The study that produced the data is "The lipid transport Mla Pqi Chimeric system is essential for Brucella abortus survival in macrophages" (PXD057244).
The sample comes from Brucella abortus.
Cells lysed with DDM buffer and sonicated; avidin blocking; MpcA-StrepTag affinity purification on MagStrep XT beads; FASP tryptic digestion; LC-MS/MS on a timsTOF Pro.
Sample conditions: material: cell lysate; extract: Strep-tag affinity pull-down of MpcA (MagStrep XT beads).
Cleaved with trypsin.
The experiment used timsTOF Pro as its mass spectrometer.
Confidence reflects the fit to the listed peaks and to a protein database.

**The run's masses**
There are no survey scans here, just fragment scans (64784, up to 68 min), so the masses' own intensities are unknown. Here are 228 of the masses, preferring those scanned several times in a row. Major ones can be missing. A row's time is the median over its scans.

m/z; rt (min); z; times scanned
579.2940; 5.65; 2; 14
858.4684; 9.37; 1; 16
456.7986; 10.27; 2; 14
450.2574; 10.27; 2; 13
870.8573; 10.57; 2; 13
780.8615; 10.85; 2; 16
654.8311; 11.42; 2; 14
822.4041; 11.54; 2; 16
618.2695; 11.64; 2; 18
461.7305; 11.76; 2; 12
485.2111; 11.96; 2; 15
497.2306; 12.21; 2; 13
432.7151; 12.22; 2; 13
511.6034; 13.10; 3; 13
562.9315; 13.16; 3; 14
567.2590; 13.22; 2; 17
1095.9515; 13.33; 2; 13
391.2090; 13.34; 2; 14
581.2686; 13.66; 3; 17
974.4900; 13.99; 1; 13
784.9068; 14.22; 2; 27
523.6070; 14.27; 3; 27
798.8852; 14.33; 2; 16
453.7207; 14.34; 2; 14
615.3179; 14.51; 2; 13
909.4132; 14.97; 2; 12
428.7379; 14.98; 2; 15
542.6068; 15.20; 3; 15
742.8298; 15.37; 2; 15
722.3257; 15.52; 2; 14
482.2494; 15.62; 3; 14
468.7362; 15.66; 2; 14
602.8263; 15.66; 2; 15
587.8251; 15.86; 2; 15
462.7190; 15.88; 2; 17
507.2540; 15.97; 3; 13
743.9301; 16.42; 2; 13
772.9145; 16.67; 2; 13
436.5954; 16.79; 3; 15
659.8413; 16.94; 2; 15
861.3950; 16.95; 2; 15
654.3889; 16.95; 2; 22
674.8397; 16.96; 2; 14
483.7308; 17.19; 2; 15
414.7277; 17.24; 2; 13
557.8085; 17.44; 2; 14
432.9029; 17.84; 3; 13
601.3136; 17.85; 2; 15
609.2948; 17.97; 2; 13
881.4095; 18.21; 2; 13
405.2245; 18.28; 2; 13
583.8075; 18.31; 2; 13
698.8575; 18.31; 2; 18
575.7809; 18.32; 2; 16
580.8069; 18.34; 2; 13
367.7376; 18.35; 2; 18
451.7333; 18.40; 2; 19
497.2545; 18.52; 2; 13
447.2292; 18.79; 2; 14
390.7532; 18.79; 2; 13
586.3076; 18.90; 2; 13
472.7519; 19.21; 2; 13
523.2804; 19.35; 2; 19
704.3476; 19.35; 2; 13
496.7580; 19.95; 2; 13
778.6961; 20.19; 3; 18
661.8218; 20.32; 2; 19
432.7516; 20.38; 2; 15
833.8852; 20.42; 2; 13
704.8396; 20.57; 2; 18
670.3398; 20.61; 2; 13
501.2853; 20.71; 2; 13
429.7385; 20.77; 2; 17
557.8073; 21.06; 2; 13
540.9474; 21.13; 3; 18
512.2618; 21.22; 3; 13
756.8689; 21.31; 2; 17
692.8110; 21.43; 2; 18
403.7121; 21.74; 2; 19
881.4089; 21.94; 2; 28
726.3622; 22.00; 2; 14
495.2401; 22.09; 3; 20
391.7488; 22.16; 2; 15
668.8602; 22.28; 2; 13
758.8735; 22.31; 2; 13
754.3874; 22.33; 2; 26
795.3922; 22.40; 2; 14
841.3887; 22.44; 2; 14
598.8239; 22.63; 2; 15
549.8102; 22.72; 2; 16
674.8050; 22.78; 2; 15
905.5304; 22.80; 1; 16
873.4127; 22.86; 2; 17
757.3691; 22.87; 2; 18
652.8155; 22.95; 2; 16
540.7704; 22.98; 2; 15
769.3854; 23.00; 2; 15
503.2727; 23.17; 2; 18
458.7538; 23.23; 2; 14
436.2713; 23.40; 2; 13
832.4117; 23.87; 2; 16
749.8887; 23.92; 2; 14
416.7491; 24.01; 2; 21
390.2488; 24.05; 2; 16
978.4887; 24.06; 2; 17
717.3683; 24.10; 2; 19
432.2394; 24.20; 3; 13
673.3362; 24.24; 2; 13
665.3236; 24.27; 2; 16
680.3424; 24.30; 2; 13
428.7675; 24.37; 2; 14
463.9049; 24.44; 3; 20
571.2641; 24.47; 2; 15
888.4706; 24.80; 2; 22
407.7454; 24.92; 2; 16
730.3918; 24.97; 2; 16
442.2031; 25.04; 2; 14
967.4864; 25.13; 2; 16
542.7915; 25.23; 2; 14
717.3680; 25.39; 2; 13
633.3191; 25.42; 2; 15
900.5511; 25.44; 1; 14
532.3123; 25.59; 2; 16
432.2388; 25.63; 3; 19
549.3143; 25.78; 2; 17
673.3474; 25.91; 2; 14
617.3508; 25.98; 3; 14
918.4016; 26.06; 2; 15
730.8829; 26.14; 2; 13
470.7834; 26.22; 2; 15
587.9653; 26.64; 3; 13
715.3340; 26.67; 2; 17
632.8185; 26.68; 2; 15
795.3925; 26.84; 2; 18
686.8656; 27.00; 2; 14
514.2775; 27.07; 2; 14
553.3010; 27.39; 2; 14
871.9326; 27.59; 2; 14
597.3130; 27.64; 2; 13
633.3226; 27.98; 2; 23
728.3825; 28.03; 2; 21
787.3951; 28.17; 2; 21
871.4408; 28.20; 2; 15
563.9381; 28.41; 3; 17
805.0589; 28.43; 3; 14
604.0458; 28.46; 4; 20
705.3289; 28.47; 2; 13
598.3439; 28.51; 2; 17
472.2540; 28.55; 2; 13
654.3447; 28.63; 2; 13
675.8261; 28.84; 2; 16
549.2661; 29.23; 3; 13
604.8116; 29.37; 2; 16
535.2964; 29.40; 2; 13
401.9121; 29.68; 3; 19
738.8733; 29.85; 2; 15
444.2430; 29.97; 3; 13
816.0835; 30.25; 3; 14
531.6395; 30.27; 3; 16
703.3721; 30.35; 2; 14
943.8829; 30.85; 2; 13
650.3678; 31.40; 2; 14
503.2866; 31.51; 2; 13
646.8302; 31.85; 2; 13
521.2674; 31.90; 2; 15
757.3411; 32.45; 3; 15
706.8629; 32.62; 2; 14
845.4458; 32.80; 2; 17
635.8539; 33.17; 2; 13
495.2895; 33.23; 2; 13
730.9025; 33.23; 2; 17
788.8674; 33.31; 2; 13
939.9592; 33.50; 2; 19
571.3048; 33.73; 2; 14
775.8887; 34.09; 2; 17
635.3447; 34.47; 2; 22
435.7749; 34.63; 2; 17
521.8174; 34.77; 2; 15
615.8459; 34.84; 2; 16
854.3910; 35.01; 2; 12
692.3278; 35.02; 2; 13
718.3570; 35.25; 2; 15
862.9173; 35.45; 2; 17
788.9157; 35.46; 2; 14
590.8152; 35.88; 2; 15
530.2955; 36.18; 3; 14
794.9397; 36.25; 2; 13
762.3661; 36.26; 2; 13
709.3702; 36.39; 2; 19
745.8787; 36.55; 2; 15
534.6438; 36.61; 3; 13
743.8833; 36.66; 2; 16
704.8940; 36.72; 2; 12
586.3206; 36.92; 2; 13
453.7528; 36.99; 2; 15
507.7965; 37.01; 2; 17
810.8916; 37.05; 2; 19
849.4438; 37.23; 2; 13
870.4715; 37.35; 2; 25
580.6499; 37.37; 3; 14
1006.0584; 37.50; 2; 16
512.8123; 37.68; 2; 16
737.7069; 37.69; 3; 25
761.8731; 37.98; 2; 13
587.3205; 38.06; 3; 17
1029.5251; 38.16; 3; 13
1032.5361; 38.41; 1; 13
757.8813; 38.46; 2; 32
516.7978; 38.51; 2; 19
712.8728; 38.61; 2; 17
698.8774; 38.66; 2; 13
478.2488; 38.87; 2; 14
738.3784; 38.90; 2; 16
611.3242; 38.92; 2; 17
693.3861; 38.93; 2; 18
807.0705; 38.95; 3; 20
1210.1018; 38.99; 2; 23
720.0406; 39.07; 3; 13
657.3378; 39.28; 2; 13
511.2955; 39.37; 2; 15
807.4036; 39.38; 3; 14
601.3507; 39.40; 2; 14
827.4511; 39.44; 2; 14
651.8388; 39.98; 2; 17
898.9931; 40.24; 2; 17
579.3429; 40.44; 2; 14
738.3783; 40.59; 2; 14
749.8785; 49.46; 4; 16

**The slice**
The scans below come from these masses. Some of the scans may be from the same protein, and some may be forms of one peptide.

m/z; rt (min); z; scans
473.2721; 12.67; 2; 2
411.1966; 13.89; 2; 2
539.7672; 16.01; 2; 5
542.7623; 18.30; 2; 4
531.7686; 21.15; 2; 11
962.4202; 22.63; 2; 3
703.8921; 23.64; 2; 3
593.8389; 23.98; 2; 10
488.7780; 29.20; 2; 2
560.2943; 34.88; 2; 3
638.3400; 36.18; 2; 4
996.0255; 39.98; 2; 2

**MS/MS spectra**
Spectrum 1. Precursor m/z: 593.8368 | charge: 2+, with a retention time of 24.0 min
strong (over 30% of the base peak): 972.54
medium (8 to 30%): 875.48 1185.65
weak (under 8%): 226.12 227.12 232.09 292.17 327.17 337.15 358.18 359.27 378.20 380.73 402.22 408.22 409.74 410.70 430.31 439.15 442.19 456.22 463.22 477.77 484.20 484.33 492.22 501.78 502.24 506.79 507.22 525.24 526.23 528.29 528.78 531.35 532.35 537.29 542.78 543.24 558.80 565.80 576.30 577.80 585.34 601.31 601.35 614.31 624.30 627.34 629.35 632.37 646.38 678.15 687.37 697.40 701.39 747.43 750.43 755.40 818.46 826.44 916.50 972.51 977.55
Best candidate: LTPGATDTVLAK (prob. 99%)
Peaks accounted for: y4 at 430.31, y5 at 531.35, y6 at 646.38, y7 at 747.43, y8 at 818.46, y8++ at 409.74, y9 at 875.48, y10 at 972.54, y11++ at 537.29, y6-NH3 at 629.35, y10-H2O++ at 477.77, y11-H2O++ at 528.29, y11-NH3++ at 528.78, internal PGA at 226.12, internal TPGA at 327.17, internal PGATD at 442.19, internal PGATDT at 543.24

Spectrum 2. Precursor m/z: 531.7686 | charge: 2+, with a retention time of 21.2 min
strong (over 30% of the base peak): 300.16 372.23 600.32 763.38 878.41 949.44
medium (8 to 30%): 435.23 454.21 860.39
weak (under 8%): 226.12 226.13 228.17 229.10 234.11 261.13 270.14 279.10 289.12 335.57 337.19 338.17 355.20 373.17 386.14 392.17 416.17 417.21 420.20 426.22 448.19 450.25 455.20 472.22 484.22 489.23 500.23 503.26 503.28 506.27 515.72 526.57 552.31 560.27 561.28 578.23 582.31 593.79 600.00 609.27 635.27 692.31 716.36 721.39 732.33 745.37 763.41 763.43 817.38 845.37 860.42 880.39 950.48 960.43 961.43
Best candidate: IADYPMPQK (prob. 99%)
Peaks accounted for: y3 at 372.23, y4 at 503.26, y5 at 600.32, y6 at 763.38, y7 at 878.41, y8 at 949.44, b3 at 300.16, b5 at 560.27, y3-NH3 at 355.20, internal PQ at 226.12, internal PM at 229.10, internal YPM at 392.17, internal PMPQ at 454.21

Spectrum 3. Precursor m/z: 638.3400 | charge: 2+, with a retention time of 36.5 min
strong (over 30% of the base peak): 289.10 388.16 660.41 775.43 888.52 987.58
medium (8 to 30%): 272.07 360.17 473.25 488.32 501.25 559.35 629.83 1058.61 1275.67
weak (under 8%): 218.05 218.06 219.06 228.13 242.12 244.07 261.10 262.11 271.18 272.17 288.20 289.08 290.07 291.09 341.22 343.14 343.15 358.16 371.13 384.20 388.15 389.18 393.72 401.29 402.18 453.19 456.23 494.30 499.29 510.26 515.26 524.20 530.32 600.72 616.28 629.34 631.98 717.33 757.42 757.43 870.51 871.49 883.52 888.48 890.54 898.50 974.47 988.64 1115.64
Best candidate: C(cam)GAVIDTASLIR (prob. 99%)
Peaks accounted for: y2 at 288.20, y3 at 401.29, y4 at 488.32, y5 at 559.35, y6 at 660.41, y7 at 775.43, y8 at 888.52, y9 at 987.58, y9++ at 494.30, y10 at 1058.61, y11 at 1115.64, b2 at 218.06, b3 at 289.10, b4 at 388.16, b5 at 501.25, b6 at 616.28, b7 at 717.33, y2-NH3 at 271.18, y7-H2O at 757.42, y8-H2O at 870.51, y8-NH3 at 871.49, a3 at 261.10, a4 at 360.17, a5 at 473.25, precursor-H2O++ at 629.34, precursor-NH3++ at 629.83, precursor at 1275.67, internal GAV at 228.13, internal GAVI at 341.22

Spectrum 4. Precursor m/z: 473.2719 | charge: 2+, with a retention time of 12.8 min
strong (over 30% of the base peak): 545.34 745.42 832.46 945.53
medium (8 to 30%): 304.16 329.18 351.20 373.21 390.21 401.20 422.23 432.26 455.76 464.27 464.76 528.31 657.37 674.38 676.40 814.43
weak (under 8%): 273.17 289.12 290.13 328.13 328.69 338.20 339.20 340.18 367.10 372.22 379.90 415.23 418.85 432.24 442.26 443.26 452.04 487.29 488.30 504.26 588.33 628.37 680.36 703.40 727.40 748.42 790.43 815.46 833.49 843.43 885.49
Best candidate: LSAELKER (prob. 99%)
Peaks accounted for: y2 at 304.16, y3 at 432.26, y4 at 545.34, y4++ at 273.17, y5 at 674.38, y6 at 745.42, y6++ at 373.21, y7 at 832.46, b4 at 401.20, y3-NH3 at 415.23, y4-NH3 at 528.31, y5-NH3 at 657.37, y5-H2O++ at 328.69, y5-NH3++ at 329.18, y6-H2O at 727.40, y7-H2O at 814.43, precursor-H2O++ at 464.27, precursor-NH3++ at 464.76, precursor at 945.53, internal AELK at 442.26

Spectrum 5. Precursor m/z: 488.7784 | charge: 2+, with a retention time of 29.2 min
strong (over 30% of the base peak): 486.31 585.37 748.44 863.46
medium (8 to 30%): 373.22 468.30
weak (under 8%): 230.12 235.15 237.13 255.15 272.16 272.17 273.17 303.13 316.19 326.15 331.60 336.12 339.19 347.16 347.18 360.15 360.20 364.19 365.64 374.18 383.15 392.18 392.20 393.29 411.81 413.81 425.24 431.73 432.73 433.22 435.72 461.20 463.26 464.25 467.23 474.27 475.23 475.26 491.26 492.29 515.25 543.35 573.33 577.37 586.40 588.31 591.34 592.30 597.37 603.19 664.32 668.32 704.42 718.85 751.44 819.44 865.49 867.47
Best candidate: LDYVITPR (prob. 99%)
Peaks accounted for: y3 at 373.22, y4 at 486.31, y5 at 585.37, y6 at 748.44, y7 at 863.46, b3 at 392.18, b4 at 491.26, y2-NH3 at 255.15, y4-H2O at 468.30, y4-NH3++ at 235.15, a3 at 364.19, a4 at 463.26

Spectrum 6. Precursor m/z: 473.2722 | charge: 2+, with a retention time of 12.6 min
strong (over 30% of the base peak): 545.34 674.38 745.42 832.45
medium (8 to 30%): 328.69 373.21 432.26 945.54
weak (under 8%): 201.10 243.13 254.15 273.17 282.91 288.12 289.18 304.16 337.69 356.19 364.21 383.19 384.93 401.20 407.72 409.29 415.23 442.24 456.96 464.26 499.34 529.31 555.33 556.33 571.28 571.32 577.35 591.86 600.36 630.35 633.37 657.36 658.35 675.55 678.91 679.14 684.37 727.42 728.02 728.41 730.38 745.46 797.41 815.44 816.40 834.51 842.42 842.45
Same precursor as scan 4 and at about the same time. Recurring here: scan 4's y2, y3, y4, y4++, y5, y6, y6++ and y7.
Best candidate: LSAELKER (prob. 99%)
Peaks accounted for: y2 at 304.16, y3 at 432.26, y4 at 545.34, y4++ at 273.17, y5 at 674.38, y5++ at 337.69, y6 at 745.42, y6++ at 373.21, y7 at 832.45, b4 at 401.20, y3-NH3 at 415.23, y5-NH3 at 657.36, y5-H2O++ at 328.69, y6-H2O at 727.42, y6-H2O++ at 364.21, y7-H2O++ at 407.72, b3-H2O at 254.15, b4-H2O at 383.19, precursor-H2O++ at 464.26, precursor at 945.54, internal EL at 243.13, internal SAE at 288.12

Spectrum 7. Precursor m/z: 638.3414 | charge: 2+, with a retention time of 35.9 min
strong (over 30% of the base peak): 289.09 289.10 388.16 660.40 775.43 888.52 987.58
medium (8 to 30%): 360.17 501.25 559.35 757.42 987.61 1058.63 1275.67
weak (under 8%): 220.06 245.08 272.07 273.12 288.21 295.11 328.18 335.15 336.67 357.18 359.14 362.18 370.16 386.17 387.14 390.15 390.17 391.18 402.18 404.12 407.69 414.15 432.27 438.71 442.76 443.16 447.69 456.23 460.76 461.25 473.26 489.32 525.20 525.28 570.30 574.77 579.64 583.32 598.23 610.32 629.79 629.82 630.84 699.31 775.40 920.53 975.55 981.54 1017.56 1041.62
The same precursor as scan 3. The peaks in common include that scan's b5, y2, y5, y6, y7, y8, y9 and y10.
Best candidate: C(cam)GAVIDTASLIR (prob. 99%)
Peaks accounted for: y2 at 288.21, y5 at 559.35, y6 at 660.40, y7 at 775.43, y8 at 888.52, y9 at 987.58, y10 at 1058.63, b3 at 289.09, b4 at 388.16, b5 at 501.25, y7-H2O at 757.42, b4-H2O at 370.16, b7-H2O at 699.31, a4 at 360.17, a5 at 473.26, precursor-NH3++ at 629.82, precursor at 1275.67

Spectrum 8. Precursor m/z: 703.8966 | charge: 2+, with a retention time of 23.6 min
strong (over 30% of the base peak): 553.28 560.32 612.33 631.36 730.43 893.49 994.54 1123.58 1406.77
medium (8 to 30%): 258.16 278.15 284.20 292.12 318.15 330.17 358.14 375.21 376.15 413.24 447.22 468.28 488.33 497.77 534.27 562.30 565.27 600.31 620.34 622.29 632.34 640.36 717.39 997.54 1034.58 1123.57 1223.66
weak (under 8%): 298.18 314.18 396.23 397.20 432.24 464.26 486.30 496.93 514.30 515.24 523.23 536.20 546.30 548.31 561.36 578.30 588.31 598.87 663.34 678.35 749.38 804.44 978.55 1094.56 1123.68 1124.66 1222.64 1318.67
Best candidate: AIVETYVAGKPMK (prob. 90%)
Peaks accounted for: y2 at 278.15, y3 at 375.21, y5 at 560.32, y6 at 631.36, y7 at 730.43, y8 at 893.49, y9 at 994.54, y9++ at 497.77, y10 at 1123.58, y10++ at 562.30, y11 at 1222.64, b3 at 284.20, b4 at 413.24, y10-H2O++ at 553.28, precursor at 1406.77, internal VET at 330.17

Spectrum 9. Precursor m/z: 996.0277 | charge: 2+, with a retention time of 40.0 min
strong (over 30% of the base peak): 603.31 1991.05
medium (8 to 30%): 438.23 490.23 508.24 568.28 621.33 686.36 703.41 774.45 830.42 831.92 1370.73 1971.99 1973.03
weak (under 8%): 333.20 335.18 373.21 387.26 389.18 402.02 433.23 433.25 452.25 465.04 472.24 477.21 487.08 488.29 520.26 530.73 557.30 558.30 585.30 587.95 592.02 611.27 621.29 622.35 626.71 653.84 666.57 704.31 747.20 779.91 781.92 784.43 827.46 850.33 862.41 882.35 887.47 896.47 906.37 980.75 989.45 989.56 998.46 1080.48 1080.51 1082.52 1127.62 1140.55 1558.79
Best candidate: FAITSTPEQLEASQTLVR (prob. 90%)
Peaks accounted for: y6 at 703.41, y7 at 774.45, y12 at 1370.73, y14 at 1558.79, y14++ at 779.91, b4 at 433.25, b6 at 621.33, y10-NH3 at 1127.62, b6-H2O at 603.31, precursor at 1991.05, internal AITS at 373.21

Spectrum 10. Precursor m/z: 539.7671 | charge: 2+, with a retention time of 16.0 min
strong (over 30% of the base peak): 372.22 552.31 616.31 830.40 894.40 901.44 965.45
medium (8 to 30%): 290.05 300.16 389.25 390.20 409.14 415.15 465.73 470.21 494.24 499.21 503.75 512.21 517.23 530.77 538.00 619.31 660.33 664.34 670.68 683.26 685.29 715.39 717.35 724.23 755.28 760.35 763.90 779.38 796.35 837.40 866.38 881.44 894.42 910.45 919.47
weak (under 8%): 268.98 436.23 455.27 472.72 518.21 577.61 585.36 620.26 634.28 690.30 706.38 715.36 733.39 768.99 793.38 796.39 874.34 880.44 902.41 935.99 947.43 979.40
Relative to scan 2, the neutral mass is about 16.00 Da heavier. Recurring here: that scan's b3 and y3. Shifted by that mass: that scan's y5 to 616.31, y6 to 779.38, y7 to 894.40, y8 to 965.45.
Best candidate: IADYPM(ox)PQK (prob. 99%)
Peaks accounted for: y3 at 372.22, y5 at 616.31, y6 at 779.38, y6++ at 390.20, y7 at 894.40, y8 at 965.45, b3 at 300.16, y5-CH4SO at 552.31, y7-CH4SO at 830.40, y8-CH4SO at 901.44, y8-H2O at 947.43, precursor-H2O++ at 530.77, internal PM(ox)PQ at 470.21

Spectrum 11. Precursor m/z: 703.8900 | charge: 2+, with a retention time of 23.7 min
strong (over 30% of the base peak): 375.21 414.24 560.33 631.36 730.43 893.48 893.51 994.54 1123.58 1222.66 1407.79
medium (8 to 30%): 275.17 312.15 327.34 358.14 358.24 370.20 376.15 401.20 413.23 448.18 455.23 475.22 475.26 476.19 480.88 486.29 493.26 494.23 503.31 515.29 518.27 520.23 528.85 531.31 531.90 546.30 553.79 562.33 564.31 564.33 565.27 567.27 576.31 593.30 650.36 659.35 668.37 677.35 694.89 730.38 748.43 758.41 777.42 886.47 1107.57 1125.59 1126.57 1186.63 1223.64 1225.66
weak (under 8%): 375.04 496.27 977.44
Same precursor as scan 8 and at about the same time. Shared peaks include that scan's y3, y5, y6, y7, y8, y9, y10 and y11.
Best candidate: AIVETYVAGKPMK (prob. 99%)
Peaks accounted for: y3 at 375.21, y4 at 503.31, y5 at 560.33, y6 at 631.36, y7 at 730.43, y8 at 893.48, y9 at 994.54, y10 at 1123.58, y11 at 1222.66, y12++ at 668.37, b6 at 677.35, b5-H2O at 496.27, b6-H2O at 659.35, b7-H2O at 758.41, b9-H2O at 886.47, precursor-H2O++ at 694.89

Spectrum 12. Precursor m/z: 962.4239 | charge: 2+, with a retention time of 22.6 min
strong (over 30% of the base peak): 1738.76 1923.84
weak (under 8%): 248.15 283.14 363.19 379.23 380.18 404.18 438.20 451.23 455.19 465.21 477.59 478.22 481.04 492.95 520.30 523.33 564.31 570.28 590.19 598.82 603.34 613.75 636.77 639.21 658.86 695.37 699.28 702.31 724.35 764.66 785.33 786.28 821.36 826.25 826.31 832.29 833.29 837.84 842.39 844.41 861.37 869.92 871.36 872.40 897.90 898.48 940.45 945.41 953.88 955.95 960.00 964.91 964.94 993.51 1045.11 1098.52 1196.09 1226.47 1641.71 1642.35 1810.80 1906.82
Best candidate: NAPPALC(cam)DTAQSGYDDTK (prob. 90%)
Peaks accounted for: y3 at 363.19, y4 at 478.22, y7 at 785.33, y15 at 1641.71, y15++ at 821.36, y16 at 1738.76, b3 at 283.14, b5 at 451.23, b6 at 564.31, b7 at 724.35, y16-NH3++ at 861.37, precursor at 1923.84

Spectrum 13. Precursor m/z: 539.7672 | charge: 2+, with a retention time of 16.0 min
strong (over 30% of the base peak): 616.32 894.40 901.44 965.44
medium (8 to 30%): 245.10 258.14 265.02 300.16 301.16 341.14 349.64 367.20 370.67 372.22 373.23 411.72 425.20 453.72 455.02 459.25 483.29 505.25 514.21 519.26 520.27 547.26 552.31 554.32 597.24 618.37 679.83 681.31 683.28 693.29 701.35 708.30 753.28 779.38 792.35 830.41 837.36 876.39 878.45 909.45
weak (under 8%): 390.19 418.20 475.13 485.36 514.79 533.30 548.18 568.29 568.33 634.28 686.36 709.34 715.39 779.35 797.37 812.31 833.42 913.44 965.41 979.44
The same precursor as scan 10 and at about the same time. Shared peaks include scan 10's b3, y3, y5, y6, y6++, y7 and y8.
Best candidate: IADYPM(ox)PQK (prob. 99%)
Peaks accounted for: y3 at 372.22, y4 at 519.26, y5 at 616.32, y6 at 779.38, y6++ at 390.19, y7 at 894.40, y8 at 965.44, b3 at 300.16, y2-NH3 at 258.14, y7-CH4SO at 830.41, y7-H2O at 876.39, y8-CH4SO at 901.44

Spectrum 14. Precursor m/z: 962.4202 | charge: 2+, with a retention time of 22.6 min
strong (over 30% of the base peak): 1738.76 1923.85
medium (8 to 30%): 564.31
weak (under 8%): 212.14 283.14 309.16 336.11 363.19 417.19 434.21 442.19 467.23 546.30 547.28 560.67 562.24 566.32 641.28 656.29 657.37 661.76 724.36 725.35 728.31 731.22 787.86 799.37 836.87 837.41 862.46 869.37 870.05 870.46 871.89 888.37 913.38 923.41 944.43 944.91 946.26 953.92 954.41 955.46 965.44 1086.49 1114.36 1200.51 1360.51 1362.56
The same precursor as scan 12 and at about the same time. Recurring here: that scan's b3, b6, y3 and y16.
Best candidate: NAPPALC(cam)DTAQSGYDDTK (prob. 90%)
Peaks accounted for: y3 at 363.19, y5 at 641.28, y8 at 913.38, y11 at 1200.51, y12 at 1360.51, y16 at 1738.76, b3 at 283.14, b6 at 564.31, y13-H2O++ at 728.31, b6-H2O at 546.30, b6-NH3 at 547.28, b9-NH3 at 923.41, precursor-NH3++ at 953.92, precursor-NH3++ 13C at 954.41

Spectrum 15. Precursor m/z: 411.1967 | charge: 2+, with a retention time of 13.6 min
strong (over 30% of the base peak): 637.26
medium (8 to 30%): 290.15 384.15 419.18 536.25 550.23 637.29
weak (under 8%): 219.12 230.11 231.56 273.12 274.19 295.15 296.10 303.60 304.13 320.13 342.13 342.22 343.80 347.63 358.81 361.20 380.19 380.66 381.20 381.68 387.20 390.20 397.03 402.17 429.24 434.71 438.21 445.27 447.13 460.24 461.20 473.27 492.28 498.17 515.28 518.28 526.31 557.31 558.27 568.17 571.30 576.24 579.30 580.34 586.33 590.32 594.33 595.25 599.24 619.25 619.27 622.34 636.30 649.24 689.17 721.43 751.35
Best candidate: ALSMEDR (prob. 75%)
Peaks accounted for: y2 at 290.15, y3 at 419.18, y4 at 550.23, y5 at 637.26, y2-NH3 at 273.12, y3-NH3 at 402.17, y5-H2O at 619.25

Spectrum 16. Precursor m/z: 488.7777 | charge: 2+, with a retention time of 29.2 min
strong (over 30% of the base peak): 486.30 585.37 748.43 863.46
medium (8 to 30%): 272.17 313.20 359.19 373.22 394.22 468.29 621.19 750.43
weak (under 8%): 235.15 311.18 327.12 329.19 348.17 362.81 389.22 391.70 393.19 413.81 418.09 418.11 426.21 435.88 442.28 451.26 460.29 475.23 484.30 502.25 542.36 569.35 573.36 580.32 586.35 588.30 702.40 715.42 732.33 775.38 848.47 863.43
The same precursor as scan 5 and at about the same time. The peaks in common include scan 5's y3, y4, y5, y6 and y7.
Best candidate: LDYVITPR (prob. 99%)
Peaks accounted for: y2 at 272.17, y3 at 373.22, y4 at 486.30, y5 at 585.37, y6 at 748.43, y7 at 863.46, y4-H2O at 468.29, y4-NH3++ at 235.15

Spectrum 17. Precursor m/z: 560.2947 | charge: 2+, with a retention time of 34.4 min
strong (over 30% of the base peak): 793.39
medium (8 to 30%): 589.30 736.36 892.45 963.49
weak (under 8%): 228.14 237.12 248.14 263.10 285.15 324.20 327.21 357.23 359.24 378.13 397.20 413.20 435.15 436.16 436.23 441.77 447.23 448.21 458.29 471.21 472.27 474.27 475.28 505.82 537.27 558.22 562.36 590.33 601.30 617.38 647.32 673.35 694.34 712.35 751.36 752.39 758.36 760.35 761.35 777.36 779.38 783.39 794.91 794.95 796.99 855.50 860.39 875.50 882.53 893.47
Best candidate: GVAVGFDDLAR (prob. 99%)
Peaks accounted for: y3 at 359.24, y4 at 474.27, y5 at 589.30, y6 at 736.36, y7 at 793.39, y7++ at 397.20, y8 at 892.45, y9 at 963.49, b3 at 228.14, b4 at 327.21, b8 at 761.35, internal FD at 263.10, internal FDD at 378.13

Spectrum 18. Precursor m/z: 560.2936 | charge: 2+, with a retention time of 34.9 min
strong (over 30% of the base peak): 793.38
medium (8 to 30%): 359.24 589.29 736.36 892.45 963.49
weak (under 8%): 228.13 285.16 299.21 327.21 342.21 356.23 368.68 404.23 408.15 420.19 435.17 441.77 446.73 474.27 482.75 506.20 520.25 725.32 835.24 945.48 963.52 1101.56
The same precursor as scan 17. Shared peaks include that scan's b4, y3, y4, y5, y6, y7, y8 and y9.
Best candidate: GVAVGFDDLAR (prob. 99%)
Peaks accounted for: y3 at 359.24, y4 at 474.27, y5 at 589.29, y6 at 736.36, y6++ at 368.68, y7 at 793.38, y8 at 892.45, y8++ at 446.73, y9 at 963.49, b3 at 228.13, b4 at 327.21, b10 at 945.48, y3-NH3 at 342.21, a4 at 299.21

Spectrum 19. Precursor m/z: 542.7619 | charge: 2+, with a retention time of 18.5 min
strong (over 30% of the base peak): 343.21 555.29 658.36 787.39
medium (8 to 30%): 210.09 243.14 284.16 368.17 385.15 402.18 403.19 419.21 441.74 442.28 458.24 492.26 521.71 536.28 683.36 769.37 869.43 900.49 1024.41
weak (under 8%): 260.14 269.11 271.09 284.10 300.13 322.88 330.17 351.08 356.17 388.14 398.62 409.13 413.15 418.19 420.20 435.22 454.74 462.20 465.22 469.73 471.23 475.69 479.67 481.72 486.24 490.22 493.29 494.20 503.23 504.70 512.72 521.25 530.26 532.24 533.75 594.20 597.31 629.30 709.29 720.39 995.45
Best candidate: TNWQPDPAR (prob. 99%)
Peaks accounted for: y3 at 343.21, y4 at 458.24, y5 at 555.29, y6 at 683.36, y7 at 869.43, y7++ at 435.22, b3 at 402.18, b3-NH3 at 385.15

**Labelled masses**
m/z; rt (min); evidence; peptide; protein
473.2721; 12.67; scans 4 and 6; LSAELKER; entB
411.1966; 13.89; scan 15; ALSMEDR (uncertain); Guanine deaminase (Q57F06), if the peptide is right
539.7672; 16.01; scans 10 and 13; IADYPM(ox)PQK; entB
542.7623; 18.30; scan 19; TNWQPDPAR; entB
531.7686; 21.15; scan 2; IADYPMPQK; entB
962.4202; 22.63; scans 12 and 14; NAPPALC(cam)DTAQSGYDDTK; Guanine deaminase (Q57F06)
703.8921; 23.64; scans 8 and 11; AIVETYVAGKPMK; Guanine deaminase (Q57F06)
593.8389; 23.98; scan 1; LTPGATDTVLAK; entB
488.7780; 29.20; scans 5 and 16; LDYVITPR; Guanine deaminase (Q57F06)
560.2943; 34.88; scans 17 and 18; GVAVGFDDLAR; entB
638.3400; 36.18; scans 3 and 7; C(cam)GAVIDTASLIR; entB
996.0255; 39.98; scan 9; FAITSTPEQLEASQTLVR; Guanine deaminase (Q57F06)

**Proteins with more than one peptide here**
- Scans 1, 2, 3, 4, 6, 7, 10, 13, 17, 18 and 19: 6 peptides of isochorismatase (entB, F8WJU5). These scans cover residues 6-14, 22-30, 113-124, 198-209 and 253-271 of its 290 residues.
- Scans 5, 8, 9, 11, 12, 14 and 16: 4 peptides of Guanine deaminase (BruAb1_0380, Q57F06). These scans cover residues 167-184, 196-221 and 418-430 of its 434 residues. Scan 15 may belong here too.